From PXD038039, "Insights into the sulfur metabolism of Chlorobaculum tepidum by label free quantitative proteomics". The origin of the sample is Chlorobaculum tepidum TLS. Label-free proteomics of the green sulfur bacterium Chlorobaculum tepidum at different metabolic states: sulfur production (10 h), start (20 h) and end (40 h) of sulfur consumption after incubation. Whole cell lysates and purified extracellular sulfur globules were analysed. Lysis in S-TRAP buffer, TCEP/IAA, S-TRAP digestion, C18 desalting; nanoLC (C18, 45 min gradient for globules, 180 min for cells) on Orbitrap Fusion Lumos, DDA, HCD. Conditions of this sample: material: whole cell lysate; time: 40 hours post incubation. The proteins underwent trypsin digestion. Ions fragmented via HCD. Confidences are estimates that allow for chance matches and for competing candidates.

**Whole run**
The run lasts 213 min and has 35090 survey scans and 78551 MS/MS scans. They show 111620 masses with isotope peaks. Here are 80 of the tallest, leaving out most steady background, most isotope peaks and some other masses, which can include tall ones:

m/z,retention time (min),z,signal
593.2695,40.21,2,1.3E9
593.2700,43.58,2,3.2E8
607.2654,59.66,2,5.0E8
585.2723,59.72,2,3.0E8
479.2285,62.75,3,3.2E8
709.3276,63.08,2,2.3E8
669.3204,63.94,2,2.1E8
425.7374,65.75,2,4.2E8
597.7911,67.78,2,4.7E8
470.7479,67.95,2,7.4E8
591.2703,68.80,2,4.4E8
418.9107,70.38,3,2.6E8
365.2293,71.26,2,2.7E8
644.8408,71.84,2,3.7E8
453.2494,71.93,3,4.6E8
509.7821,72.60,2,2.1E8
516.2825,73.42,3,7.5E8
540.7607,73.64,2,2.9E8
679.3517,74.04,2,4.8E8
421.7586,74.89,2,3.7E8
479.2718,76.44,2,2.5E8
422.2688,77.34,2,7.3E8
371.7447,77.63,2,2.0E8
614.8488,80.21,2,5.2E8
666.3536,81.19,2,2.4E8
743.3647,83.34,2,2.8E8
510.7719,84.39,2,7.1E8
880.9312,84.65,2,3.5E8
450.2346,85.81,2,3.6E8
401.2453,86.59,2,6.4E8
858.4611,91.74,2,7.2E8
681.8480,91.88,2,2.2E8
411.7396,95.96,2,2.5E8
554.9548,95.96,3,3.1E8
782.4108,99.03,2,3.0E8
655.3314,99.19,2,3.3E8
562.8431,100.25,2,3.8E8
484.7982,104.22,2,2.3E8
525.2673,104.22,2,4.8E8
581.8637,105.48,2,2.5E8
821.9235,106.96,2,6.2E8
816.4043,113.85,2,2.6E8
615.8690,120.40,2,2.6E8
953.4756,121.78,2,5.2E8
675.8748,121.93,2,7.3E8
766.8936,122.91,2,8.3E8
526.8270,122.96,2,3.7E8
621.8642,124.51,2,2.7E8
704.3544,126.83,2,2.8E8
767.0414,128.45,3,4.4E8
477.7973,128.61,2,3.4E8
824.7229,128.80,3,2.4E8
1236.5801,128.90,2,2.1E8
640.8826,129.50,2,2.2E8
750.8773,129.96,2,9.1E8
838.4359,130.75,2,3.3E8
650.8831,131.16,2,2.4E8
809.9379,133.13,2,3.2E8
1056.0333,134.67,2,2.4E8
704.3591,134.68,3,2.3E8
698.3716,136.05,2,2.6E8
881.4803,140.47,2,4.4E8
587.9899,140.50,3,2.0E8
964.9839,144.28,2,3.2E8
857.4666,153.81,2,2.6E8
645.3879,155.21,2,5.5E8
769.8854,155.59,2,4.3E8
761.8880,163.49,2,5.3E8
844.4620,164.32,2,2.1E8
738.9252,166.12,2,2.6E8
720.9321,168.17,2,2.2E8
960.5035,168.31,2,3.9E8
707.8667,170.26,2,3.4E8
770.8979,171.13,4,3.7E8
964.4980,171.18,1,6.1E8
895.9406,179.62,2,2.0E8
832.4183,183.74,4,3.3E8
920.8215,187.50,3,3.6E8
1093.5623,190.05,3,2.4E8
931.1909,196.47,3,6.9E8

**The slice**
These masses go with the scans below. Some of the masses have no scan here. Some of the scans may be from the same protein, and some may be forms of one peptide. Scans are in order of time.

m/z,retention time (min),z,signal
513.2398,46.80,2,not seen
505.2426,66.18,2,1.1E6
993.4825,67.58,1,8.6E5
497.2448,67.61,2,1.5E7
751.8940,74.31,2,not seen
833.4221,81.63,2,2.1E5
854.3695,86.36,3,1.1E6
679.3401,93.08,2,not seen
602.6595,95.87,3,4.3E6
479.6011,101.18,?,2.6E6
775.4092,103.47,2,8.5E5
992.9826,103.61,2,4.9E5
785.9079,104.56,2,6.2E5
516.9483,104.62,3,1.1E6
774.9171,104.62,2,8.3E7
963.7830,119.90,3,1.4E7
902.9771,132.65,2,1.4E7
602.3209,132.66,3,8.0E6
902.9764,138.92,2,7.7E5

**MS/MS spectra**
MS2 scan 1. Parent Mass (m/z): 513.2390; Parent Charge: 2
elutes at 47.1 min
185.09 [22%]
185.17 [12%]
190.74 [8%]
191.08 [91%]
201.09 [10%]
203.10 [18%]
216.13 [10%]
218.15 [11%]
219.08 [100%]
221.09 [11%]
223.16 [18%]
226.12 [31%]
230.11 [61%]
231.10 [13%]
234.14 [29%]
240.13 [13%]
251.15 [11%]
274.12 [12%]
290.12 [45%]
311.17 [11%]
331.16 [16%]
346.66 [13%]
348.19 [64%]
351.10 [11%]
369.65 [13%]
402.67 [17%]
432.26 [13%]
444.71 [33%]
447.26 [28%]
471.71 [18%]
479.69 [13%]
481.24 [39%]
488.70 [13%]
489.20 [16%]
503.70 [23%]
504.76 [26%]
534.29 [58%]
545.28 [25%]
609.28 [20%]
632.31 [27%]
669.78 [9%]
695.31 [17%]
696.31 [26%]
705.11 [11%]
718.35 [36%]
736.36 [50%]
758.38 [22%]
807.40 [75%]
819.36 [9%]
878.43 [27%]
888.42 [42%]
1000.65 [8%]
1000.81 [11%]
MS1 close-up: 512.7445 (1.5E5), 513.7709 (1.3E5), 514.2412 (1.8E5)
Call: M[Oxidation]AAW[Oxidation]SVNSK
Posterior probability: 0.90
From: Isocitrate dehydrogenase [NADP] (icd, Q8KFH5)
Fragment ions:
a2 191.08
y2-H2O 216.13
b2 219.08
b3-CH4SO 226.12
y2 234.14
internal AW[Oxidation] 274.12
b3 290.12
y3-NH3 331.16
y3 348.19
y4 447.26
p-CH4SO++ 481.24
y5 534.29
y6-H2O 718.35
y6 736.36
y7 807.40
y8 878.43

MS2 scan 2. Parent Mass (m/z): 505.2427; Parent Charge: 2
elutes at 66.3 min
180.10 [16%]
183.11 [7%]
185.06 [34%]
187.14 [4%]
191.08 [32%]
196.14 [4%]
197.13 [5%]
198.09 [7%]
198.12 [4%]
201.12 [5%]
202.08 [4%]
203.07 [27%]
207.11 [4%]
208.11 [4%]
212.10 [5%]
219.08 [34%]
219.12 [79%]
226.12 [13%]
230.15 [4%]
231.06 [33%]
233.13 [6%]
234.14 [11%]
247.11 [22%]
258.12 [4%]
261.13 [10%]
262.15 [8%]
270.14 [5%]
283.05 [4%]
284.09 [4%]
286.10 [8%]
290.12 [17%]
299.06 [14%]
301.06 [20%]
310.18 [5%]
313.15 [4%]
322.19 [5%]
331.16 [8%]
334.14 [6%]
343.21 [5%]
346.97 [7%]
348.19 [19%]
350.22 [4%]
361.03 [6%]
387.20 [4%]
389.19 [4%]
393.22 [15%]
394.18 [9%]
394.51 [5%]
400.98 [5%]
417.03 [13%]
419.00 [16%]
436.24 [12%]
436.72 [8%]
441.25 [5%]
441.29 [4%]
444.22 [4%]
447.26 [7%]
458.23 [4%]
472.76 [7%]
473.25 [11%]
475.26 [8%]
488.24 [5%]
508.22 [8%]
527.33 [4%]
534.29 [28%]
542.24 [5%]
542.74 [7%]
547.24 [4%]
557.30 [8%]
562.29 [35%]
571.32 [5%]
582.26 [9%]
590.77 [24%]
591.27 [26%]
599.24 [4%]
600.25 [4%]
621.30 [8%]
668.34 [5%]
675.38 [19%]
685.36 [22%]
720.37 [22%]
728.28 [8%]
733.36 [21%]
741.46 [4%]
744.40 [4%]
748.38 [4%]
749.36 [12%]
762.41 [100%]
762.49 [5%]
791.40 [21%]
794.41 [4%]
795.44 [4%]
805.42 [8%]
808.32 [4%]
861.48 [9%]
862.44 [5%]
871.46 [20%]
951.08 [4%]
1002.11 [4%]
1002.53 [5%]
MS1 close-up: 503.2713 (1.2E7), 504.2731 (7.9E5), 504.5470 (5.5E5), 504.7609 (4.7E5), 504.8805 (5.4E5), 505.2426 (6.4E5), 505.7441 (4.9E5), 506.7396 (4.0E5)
Relative to scan 1, the neutral mass is about 15.99 Da lighter. The peaks in common include that scan's b2, b3, y2, y3, y4 and y5. Moved by the same mass: scan 1's y6 to 720.37, y7 to 791.40, y8 to 862.44.
Call: M[Oxidation]AAWSVNSK
Posterior probability: 0.99
From: Isocitrate dehydrogenase [NADP] (icd, Q8KFH5)
Fragment ions:
a2 191.08
b2 219.08
b3-CH4SO 226.12
y2 234.14
b3 290.12
y3-NH3 331.16
y3 348.19
y7-H2O++ 387.20
y4 447.26
p-CH4SO++ 473.25
y5 534.29
y6 720.37
y7 791.40
y8 862.44

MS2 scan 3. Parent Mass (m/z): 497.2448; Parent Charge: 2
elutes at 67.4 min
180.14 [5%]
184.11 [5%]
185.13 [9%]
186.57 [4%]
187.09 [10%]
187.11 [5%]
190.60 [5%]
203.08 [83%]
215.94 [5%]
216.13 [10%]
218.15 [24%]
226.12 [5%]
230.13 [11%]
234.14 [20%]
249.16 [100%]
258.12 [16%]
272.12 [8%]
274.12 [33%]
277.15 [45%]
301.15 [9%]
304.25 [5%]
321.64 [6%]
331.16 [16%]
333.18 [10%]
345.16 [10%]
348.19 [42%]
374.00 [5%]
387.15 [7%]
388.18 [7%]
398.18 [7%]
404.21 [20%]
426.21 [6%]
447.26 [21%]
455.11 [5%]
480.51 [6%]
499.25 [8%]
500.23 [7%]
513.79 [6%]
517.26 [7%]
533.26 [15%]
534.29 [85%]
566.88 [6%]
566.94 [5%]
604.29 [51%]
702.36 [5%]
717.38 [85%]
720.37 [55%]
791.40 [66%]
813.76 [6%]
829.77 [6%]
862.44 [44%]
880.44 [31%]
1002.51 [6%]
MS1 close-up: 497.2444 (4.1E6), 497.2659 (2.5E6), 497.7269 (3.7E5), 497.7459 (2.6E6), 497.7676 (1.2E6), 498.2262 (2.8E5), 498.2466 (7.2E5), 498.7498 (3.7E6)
Compared with scan 2, this peptide measures about 16.00 Da lighter. Recurring here: that scan's y2, y3, y4, y5, y6, y7 and y8. Shifted by that mass: that scan's b2 to 203.08, b3 to 274.12.
Call: MAAWSVNSK
Posterior probability: 0.99
From: Isocitrate dehydrogenase [NADP] (icd, Q8KFH5)
Fragment ions:
internal SV 187.11
b2 203.08
y2-H2O 216.13
internal AW-CO 230.13
y2 234.14
internal AW 258.12
b3 274.12
internal SVN 301.15
y3-NH3 331.16
internal AWS 345.16
y3 348.19
internal SVNS 388.18
y4 447.26
y5-NH3 517.26
y5 534.29
y6-H2O 702.36
y6 720.37
y7 791.40
y8 862.44
Further peaks fit a co-eluting peptide: IYLAEADAK (2+), giving y2 218.15, b2 277.15, y3 333.18, y4 404.21, y5 533.26, y6 604.29, y7 717.38, y8 880.44

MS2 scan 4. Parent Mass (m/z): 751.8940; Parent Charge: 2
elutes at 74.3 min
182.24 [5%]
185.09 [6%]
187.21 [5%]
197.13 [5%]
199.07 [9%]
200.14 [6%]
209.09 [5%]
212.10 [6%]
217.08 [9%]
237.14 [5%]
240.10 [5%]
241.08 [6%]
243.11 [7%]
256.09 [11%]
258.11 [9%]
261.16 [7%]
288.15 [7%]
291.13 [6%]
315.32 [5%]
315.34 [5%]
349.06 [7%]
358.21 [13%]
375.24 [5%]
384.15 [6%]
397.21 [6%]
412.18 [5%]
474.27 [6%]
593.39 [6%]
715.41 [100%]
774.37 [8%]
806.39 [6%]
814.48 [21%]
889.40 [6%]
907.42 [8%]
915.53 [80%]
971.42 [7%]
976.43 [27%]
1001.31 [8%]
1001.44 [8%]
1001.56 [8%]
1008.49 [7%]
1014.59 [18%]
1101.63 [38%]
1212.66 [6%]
Call: GSEQSVTVPAATTVR
Posterior probability: 0.90
From: Isocitrate dehydrogenase [NADP] (icd, Q8KFH5)
Fragment ions:
internal VP 197.13
internal SE-H2O 199.07
internal SE 217.08
internal EQ-H2O 240.10
b3-H2O 256.09
internal EQ 258.11
internal SVT 288.15
y7++ 358.21
y3 375.24
b4-H2O 384.15
y7 715.41
y8 814.48
y9 915.53
y10 1014.59
y11 1101.63
y12-NH3 1212.66

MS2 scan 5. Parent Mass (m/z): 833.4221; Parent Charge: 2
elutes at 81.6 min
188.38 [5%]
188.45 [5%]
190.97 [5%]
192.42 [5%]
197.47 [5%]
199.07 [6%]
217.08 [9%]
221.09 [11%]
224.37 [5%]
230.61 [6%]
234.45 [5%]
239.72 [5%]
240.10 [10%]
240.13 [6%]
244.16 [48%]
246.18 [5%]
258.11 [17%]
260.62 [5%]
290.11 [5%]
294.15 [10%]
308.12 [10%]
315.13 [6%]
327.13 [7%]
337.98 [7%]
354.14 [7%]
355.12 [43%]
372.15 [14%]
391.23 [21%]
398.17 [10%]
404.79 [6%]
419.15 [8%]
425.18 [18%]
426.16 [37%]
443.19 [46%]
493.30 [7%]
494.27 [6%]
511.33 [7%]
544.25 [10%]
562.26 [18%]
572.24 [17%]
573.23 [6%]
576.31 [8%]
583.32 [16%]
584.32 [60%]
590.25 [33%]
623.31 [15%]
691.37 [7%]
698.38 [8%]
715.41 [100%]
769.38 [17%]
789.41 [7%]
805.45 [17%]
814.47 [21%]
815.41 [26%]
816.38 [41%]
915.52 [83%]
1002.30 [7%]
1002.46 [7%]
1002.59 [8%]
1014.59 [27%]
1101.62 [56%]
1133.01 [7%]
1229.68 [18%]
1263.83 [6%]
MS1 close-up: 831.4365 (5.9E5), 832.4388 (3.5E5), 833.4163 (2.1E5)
Compared with scan 4, this peptide measures about 163.06 Da heavier. The peaks in common include that scan's y7, y8, y9, y10 and y11.
Call: YGSEQSVTVPAATTVR
Posterior probability: 0.99
From: Isocitrate dehydrogenase [NADP] (icd, Q8KFH5)
Fragment ions:
b2 221.09
internal PAA 240.13
b3-H2O 290.11
b3 308.12
b4-H2O 419.15
y7-NH3 698.38
y7 715.41
y8 814.47
y9 915.52
y10 1014.59
y11 1101.62
y12 1229.68

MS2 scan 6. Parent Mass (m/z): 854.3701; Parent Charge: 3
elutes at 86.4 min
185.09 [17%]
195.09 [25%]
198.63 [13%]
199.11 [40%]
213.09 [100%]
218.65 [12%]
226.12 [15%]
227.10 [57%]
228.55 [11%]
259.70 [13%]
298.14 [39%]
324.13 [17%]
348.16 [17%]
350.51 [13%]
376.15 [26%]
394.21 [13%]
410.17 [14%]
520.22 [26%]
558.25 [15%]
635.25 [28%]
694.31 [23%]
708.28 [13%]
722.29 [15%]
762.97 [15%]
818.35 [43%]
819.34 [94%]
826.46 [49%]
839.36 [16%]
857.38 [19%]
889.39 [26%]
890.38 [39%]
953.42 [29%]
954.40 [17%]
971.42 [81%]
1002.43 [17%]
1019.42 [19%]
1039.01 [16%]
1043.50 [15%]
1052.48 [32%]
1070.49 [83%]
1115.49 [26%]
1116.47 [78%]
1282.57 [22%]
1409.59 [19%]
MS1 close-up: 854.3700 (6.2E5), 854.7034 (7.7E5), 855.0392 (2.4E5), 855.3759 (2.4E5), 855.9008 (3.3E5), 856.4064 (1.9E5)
Call: ELQEHGYNVPDYPEAPSN[Deamidated]DEEK
Posterior probability: 0.98
From: Isocitrate dehydrogenase [NADP] (icd, Q8KFH5)
Fragment ions:
internal PS 185.09
internal HG 195.09
internal PE-CO 199.11
internal PD 213.09
internal PE 227.10
internal PEA 298.14
internal EHG 324.13
internal PDY 376.15
y7++ 410.17
y4 520.22
y5 635.25
b6 694.31
y6 722.29
y7 819.34
b7-H2O 839.36
b7 857.38
y8 890.38
b8-H2O 953.42
b8-NH3 954.40
b8 971.42
y9 1019.42
b9-H2O 1052.48
b9 1070.49
y10 1116.47
b11 1282.57

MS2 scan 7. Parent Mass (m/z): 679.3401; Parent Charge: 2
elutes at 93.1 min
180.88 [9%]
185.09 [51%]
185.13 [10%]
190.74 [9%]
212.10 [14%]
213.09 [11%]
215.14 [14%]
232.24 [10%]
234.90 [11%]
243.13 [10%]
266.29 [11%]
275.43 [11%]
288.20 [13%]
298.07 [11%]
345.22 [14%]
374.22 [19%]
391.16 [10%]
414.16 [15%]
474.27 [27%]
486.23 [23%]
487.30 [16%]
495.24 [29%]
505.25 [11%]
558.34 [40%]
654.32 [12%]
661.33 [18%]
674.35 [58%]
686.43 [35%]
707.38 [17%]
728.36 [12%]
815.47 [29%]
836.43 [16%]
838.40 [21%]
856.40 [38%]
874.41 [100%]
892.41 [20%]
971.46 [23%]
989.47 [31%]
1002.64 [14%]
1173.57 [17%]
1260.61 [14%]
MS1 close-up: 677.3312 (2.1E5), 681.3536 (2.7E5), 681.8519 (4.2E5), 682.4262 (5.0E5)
Call: PSNDEEKAIQAR
Posterior probability: 0.99
From: Isocitrate dehydrogenase [NADP] (icd, Q8KFH5)
Fragment ions:
b2 185.09
y3 374.22
b4 414.16
y4 487.30
y5 558.34
y6 686.43
y7 815.47
y11 1260.61

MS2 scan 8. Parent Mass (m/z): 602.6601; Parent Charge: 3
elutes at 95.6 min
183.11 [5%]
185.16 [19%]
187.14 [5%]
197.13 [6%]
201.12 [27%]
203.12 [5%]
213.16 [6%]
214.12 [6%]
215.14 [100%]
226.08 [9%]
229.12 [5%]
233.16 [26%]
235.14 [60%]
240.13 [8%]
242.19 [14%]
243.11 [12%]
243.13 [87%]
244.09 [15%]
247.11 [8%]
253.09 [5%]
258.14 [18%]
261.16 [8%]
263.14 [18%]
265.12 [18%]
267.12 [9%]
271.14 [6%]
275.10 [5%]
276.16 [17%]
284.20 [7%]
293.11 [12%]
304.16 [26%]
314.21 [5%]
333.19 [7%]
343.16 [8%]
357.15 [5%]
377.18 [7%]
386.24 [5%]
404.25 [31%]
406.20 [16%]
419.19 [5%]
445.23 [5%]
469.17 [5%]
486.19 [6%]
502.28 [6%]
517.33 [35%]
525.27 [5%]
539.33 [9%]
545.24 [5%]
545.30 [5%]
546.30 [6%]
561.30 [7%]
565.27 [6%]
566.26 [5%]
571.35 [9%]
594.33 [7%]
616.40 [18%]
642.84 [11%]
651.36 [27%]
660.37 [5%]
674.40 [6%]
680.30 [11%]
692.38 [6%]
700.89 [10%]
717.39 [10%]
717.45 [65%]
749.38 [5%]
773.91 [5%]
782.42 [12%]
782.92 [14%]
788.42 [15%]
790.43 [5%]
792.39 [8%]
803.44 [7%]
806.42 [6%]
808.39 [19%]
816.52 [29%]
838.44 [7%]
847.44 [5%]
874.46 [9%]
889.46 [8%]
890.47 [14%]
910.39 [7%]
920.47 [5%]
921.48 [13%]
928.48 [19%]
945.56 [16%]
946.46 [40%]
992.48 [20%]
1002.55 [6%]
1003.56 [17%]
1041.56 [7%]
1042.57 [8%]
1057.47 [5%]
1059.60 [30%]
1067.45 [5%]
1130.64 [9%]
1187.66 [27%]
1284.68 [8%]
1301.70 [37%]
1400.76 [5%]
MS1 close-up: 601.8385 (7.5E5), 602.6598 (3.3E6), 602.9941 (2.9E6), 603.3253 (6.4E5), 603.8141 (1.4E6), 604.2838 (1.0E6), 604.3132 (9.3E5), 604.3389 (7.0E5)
Call: IEYVNGANEVTVLKEK
Posterior probability: 0.99
From: Isocitrate dehydrogenase [NADP] (icd, Q8KFH5)
Fragment ions:
internal VT-H2O 183.11
internal VL-CO 185.16
internal VT 201.12
internal VL 213.16
internal VN 214.12
a2 215.14
internal NE-H2O 226.08
internal EV 229.12
internal YV-CO 235.14
internal LK 242.19
internal NGA 243.11
b2 243.13
internal NE 244.09
y2-H2O 258.14
internal YV 263.14
internal EY-CO 265.12
internal VNG 271.14
internal EY-H2O 275.10
y2 276.16
internal EY 293.11
internal TVL 314.21
internal NEV 343.16
internal NGAN 357.15
internal YVN 377.18
y3-H2O 386.24
y3 404.25
b3 406.20
y4 517.33
y11++ 594.33
y5 616.40
y12-NH3++ 642.84
y12++ 651.36
y13-NH3++ 692.38
y13++ 700.89
y6 717.45
y14-NH3++ 773.91
y14++ 782.42
y14++ isotope 782.92
y7 816.52
y15-NH3++ 838.44
y8 945.56
y9-NH3 1042.57
y9 1059.60
y10 1130.64
y11 1187.66
y12-NH3 1284.68
y12 1301.70
y13 1400.76

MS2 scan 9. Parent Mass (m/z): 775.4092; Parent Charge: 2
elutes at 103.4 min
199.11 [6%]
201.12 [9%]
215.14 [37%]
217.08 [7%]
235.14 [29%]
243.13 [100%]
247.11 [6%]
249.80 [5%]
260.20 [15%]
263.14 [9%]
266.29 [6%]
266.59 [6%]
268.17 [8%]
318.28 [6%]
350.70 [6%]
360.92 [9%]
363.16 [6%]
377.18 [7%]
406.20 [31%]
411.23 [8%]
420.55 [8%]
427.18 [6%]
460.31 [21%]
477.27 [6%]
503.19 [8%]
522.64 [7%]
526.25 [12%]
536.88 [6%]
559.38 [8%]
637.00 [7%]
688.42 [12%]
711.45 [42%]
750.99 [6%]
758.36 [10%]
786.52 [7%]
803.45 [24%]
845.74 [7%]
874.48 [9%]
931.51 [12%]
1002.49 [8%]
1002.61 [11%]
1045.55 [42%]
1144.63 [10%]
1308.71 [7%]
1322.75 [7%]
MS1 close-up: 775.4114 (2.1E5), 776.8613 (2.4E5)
Against scan 8, the neutral mass is about 256.15 Da lighter. Recurring here: scan 8's b2 and b3. Shifted by that mass: scan 8's y9 to 803.45 (y7 here), y10 to 874.48 (y8 here), y11 to 931.51 (y9 here), y12 to 1045.55 (y10 here), y13 to 1144.63 (y11 here).
Call: IEYVNGAN[Deamidated]EVTVLK
Posterior probability: 0.99
From: Isocitrate dehydrogenase [NADP] (icd, Q8KFH5)
Fragment ions:
internal VT 201.12
a2 215.14
internal YV-CO 235.14
b2 243.13
y2 260.20
internal YV 263.14
internal YVN 377.18
b3 406.20
y4 460.31
y5 559.38
y6 688.42
y7 803.45
y8 874.48
y9 931.51
y10 1045.55
y11 1144.63

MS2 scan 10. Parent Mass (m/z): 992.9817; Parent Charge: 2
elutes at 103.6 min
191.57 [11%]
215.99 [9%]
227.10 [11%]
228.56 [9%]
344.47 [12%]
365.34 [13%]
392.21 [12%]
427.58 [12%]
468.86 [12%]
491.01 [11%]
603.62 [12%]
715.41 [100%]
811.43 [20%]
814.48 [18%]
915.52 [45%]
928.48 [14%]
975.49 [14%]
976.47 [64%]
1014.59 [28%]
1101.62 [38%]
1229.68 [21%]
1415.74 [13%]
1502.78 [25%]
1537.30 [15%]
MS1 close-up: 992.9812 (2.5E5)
Compared with scan 5, this peptide measures about 319.12 Da heavier. Shared peaks include that scan's y7, y8, y9, y10, y11 and y12.
Call: GDFYGSEQSVTVPAATTVR
Posterior probability: 0.90
From: Isocitrate dehydrogenase [NADP] (icd, Q8KFH5)
Fragment ions:
y7 715.41
y8 814.48
y9 915.52
y10 1014.59
y11 1101.62
y12 1229.68
y15 1502.78

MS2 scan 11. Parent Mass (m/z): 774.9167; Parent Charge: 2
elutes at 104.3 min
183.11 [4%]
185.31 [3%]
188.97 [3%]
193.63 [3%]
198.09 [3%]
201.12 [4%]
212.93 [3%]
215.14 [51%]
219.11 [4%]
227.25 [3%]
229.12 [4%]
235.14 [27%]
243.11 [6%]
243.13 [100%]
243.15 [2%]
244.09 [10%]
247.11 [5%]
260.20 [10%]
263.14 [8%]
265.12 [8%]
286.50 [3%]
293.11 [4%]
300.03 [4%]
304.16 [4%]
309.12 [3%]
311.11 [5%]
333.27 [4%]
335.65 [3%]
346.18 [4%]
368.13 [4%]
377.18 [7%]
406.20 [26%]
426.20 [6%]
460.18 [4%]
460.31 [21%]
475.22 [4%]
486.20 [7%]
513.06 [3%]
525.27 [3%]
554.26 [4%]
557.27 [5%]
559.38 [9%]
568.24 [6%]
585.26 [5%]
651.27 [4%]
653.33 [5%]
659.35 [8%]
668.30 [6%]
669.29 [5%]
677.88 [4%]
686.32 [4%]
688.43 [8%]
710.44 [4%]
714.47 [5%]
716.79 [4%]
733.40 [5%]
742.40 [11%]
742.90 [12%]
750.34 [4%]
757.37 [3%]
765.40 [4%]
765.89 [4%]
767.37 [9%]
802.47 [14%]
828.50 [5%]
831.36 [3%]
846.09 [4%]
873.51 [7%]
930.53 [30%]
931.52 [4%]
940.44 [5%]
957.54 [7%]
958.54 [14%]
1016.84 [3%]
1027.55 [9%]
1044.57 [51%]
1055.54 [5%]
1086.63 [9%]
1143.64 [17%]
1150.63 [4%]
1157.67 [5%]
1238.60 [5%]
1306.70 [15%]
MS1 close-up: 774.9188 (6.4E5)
Relative to scan 9, the neutral mass is about 0.99 Da lighter. Recurring here: scan 9's b2, b3, y2, y4, y5 and y6. Shifted by that mass: that scan's y7 to 802.47, y8 to 873.51, y9 to 930.53, y10 to 1044.57, y11 to 1143.64.
Call: IEYVNGANEVTVLK
Posterior probability: 0.99
From: Isocitrate dehydrogenase [NADP] (icd, Q8KFH5)
Fragment ions:
internal VT-H2O 183.11
internal VT 201.12
a2 215.14
internal EV 229.12
internal YV-CO 235.14
internal NGA 243.11
b2 243.13
internal NE 244.09
y2 260.20
internal YV 263.14
internal EY-CO 265.12
internal EY 293.11
internal YVN 377.18
b3 406.20
y4 460.31
y5 559.38
y6 688.43
y7 802.47
y8 873.51
y9 930.53
y10-NH3 1027.55
y10 1044.57
y11 1143.64
y12 1306.70

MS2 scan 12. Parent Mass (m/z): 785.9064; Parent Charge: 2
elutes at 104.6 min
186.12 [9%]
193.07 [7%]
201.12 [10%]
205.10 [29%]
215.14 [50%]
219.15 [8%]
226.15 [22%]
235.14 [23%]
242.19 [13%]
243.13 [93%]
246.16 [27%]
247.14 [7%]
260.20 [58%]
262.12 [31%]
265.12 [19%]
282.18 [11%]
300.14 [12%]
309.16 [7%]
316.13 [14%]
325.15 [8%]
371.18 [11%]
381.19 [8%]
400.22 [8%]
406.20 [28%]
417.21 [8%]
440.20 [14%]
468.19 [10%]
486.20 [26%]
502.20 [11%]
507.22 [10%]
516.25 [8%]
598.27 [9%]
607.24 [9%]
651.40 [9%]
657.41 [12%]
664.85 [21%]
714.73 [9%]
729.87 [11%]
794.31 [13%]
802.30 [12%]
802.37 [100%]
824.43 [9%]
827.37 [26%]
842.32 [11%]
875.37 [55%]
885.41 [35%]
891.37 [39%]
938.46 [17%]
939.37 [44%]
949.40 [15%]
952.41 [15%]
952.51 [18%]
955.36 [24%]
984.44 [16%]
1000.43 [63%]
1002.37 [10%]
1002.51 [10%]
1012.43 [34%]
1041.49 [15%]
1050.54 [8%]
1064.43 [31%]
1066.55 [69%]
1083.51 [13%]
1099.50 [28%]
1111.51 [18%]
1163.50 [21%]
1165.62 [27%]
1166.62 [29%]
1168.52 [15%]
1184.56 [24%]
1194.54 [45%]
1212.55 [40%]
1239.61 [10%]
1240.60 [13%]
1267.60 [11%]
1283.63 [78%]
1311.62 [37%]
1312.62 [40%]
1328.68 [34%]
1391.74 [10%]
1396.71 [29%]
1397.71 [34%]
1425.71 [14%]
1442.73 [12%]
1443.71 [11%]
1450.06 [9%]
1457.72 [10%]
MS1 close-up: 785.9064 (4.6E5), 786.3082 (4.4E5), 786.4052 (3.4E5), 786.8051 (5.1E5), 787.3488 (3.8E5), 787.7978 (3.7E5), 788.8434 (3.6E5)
Against scan 11, the neutral mass is about 21.98 Da heavier. Shared peaks include that scan's b2, b3 and y2. Moved by the same mass: that scan's y9 to 952.51, y10 to 1066.55, y11 to 1165.62, y12 to 1328.68.
Call: IEYVNGANEVTVLK with a sodium ion in place of a proton (+21.982 Da); the site is not settled
Posterior probability: 0.90
From: Isocitrate dehydrogenase [NADP] (icd, Q8KFH5)
Fragment ions:
a2 215.14
y2-H2O 242.19
b2 243.13
y2 260.20
b3 406.20
y12++ 664.85
y9 952.51
a9 984.44
b9 1012.43
y10 1066.55
a10 1083.51
b10 1111.51
y11 1165.62
y11 isotope 1166.62
a11 1184.56
b11-H2O 1194.54
b11 1212.55
a12 1283.63
b12 1311.62
b12 isotope 1312.62
y12 1328.68
y13 1457.72

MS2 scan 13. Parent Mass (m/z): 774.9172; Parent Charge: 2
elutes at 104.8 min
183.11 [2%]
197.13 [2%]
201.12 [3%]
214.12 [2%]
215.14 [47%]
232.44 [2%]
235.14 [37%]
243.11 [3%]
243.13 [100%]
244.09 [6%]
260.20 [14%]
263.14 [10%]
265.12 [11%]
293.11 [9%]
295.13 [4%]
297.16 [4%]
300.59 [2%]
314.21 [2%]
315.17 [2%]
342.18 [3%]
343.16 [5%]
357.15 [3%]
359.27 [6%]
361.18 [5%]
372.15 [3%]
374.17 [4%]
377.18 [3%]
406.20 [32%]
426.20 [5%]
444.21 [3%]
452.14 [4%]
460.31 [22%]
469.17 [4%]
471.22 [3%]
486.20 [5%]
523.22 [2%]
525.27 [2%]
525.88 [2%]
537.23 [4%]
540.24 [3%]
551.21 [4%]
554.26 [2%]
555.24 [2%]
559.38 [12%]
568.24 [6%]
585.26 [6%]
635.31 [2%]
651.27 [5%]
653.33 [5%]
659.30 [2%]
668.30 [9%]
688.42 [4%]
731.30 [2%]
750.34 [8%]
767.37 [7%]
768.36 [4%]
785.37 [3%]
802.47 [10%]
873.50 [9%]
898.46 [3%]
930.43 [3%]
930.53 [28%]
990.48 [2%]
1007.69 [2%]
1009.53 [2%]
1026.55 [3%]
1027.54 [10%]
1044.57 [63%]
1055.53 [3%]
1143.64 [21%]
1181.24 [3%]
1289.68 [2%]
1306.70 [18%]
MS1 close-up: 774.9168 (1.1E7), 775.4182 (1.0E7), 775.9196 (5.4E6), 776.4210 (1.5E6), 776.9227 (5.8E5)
The same precursor as scan 11. Shared peaks include that scan's y5, y6, y7, y8, y9, y10, y11 and y12.
Call: IEYVNGANEVTVLK
Posterior probability: 0.99
From: Isocitrate dehydrogenase [NADP] (icd, Q8KFH5)
Fragment ions:
internal VT-H2O 183.11
internal VT 201.12
internal VN 214.12
a2 215.14
internal YV-CO 235.14
internal NGA 243.11
b2 243.13
internal NE 244.09
y2 260.20
internal YV 263.14
internal EY-CO 265.12
internal EY 293.11
internal TVL 314.21
internal VNGA 342.18
internal NEV 343.16
internal NGAN 357.15
y3 359.27
internal GANE 372.15
internal YVN 377.18
b3 406.20
internal NEVT 444.21
y4 460.31
y5 559.38
y6 688.42
y7 802.47
y8 873.50
y9 930.53
y10-H2O 1026.55
y10-NH3 1027.54
y10 1044.57
y11 1143.64
y12-NH3 1289.68
y12 1306.70

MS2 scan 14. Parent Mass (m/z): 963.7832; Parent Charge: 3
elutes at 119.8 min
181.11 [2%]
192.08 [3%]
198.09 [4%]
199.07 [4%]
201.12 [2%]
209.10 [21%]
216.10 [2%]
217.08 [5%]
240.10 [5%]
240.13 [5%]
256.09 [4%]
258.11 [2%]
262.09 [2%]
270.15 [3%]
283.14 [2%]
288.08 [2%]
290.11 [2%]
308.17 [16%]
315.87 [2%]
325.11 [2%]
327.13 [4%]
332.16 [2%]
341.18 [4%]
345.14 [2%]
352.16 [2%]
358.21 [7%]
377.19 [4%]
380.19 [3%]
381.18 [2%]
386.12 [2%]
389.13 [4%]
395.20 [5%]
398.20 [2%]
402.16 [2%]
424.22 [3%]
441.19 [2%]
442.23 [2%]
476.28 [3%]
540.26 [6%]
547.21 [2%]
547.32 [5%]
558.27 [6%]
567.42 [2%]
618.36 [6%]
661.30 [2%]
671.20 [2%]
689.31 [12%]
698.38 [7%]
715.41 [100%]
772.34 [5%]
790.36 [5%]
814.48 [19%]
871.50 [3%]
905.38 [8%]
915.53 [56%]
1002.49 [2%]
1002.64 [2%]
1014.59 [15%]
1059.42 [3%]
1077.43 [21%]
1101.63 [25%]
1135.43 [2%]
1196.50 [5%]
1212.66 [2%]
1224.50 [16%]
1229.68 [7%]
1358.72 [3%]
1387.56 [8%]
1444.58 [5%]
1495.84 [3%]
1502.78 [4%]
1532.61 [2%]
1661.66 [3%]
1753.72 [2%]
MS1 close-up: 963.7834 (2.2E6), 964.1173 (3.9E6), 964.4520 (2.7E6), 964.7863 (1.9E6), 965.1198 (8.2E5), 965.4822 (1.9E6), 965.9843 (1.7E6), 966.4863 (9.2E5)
Compared with scan 10, the neutral mass is about 904.38 Da heavier. Recurring here: that scan's y7, y8, y9, y10, y11, y12 and y15.
Call: AHVSYMTDGDFYGSEQSVTVPAATTVR
Posterior probability: 0.99
From: Isocitrate dehydrogenase [NADP] (icd, Q8KFH5)
Fragment ions:
a2 181.11
internal QS-H2O 198.09
internal TD-H2O 199.07
internal VT 201.12
b2 209.10
internal QS 216.10
internal TD 217.08
internal EQ-H2O 240.10
internal PAA 240.13
internal EQ 258.11
internal DGD 288.08
b3 308.17
internal SEQ-H2O 327.13
internal PAAT 341.18
internal SEQ 345.14
y7++ 358.21
b4-H2O 377.19
internal TDGD 389.13
b4 395.20
internal GSEQ 402.16
internal PAATT 442.23
y4 476.28
b5-H2O 540.26
y5 547.32
b5 558.27
y6 618.36
b6 689.31
y7-NH3 698.38
y7 715.41
b7-H2O 772.34
b7 790.36
y8 814.48
b8 905.38
y9 915.53
y10 1014.59
b10-H2O 1059.42
b10 1077.43
y11 1101.63
a11 1196.50
y12-NH3 1212.66
b11 1224.50
y12 1229.68
y13 1358.72
b12 1387.56
b13 1444.58
y15 1502.78

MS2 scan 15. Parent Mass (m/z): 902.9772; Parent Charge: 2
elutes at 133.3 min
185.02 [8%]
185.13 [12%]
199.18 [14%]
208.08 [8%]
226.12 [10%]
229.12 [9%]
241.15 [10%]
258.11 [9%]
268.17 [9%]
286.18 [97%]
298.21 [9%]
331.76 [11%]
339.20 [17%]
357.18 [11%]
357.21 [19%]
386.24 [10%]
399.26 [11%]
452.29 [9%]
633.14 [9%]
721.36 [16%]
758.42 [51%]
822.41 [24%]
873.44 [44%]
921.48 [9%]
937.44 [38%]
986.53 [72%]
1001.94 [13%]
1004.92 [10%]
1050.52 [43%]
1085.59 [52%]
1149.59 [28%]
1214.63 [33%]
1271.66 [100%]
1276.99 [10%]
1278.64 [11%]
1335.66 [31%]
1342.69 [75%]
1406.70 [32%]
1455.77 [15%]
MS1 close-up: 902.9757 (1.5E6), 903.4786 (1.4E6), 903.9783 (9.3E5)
Call: TALLAGEVIDTSVM[Oxidation]NVR
Posterior probability: 0.99
From: Isocitrate dehydrogenase [NADP] (icd, Q8KFH5)
Fragment ions:
internal AGE 258.11
b3-H2O 268.17
b3 286.18
internal ALL 298.21
internal AGEV 357.18
b4 399.26
b5-H2O 452.29
y6 721.36
y7-CH4SO 758.42
y7 822.41
y8-CH4SO 873.44
y8 937.44
y9-CH4SO 986.53
y9 1050.52
y10-CH4SO 1085.59
y10 1149.59
y11-CH4SO 1214.63
y12-CH4SO 1271.66
y11 1278.64
y12 1335.66
y13-CH4SO 1342.69
y13 1406.70

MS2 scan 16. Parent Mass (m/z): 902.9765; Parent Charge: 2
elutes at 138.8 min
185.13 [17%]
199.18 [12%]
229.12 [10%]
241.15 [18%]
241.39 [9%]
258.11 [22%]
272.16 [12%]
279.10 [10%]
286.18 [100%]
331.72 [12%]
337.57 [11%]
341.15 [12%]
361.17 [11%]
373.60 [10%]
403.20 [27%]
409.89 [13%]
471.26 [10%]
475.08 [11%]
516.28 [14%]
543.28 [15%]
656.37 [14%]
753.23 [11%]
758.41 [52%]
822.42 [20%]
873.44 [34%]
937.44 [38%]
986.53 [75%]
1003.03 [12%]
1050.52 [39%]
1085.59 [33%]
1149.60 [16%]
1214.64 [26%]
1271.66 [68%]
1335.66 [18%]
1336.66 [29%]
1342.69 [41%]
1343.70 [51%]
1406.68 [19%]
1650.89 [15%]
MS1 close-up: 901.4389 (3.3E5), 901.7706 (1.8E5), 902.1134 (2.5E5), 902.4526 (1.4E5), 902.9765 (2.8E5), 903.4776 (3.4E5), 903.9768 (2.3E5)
The same precursor as scan 15, but 5 min later. The peaks in common include scan 15's b3, y7, y8, y9, y10, y12 and y13.
Call: TALLAGEVIDTSVM[Oxidation]NVR
Posterior probability: 0.90
From: Isocitrate dehydrogenase [NADP] (icd, Q8KFH5)
Fragment ions:
internal AGE 258.11
b3 286.18
y4-CH4SO 471.26
b7 656.37
y7-CH4SO 758.41
y7 822.42
y8-CH4SO 873.44
y8 937.44
y9-CH4SO 986.53
y9 1050.52
y10-CH4SO 1085.59
y10 1149.60
y11-CH4SO 1214.64
y12-CH4SO 1271.66
y12 1335.66
y12 isotope 1336.66
y13-CH4SO 1342.69
y13-CH4SO isotope 1343.70
y13 1406.68

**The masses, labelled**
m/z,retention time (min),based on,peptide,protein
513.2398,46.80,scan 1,M[Oxidation]AAW[Oxidation]SVNSK,icd
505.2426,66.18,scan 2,M[Oxidation]AAWSVNSK,icd
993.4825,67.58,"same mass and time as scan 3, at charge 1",MAAWSVNSK,icd
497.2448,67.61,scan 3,MAAWSVNSK,icd
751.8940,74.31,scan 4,GSEQSVTVPAATTVR,icd
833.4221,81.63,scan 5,YGSEQSVTVPAATTVR,icd
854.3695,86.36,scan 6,ELQEHGYNVPDYPEAPSN[Deamidated]DEEK,icd
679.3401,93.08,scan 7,PSNDEEKAIQAR,icd
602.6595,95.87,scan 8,IEYVNGANEVTVLKEK,icd
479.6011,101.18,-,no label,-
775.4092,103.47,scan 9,IEYVNGAN[Deamidated]EVTVLK,icd
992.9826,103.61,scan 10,GDFYGSEQSVTVPAATTVR,icd
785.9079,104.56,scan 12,IEYVNGANEVTVLK with a sodium ion in place of a proton (+21.982 Da); the site is not settled,icd
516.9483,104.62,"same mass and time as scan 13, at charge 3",IEYVNGANEVTVLK,icd
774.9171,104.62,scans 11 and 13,IEYVNGANEVTVLK,icd
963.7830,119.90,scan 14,AHVSYMTDGDFYGSEQSVTVPAATTVR,icd
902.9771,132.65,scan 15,TALLAGEVIDTSVM[Oxidation]NVR,icd
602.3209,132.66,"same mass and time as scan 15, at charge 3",TALLAGEVIDTSVM[Oxidation]NVR,icd
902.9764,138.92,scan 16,TALLAGEVIDTSVM[Oxidation]NVR,icd

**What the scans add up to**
- Scans 1, 2, 3, 4, 5, 6, 7, 8, 9, 10, 11, 12, 13, 14, 15 and 16: 10 peptides of Isocitrate dehydrogenase [NADP] (icd, Q8KFH5). These scans cover residues 100-126 and 163-231 of its 741 residues.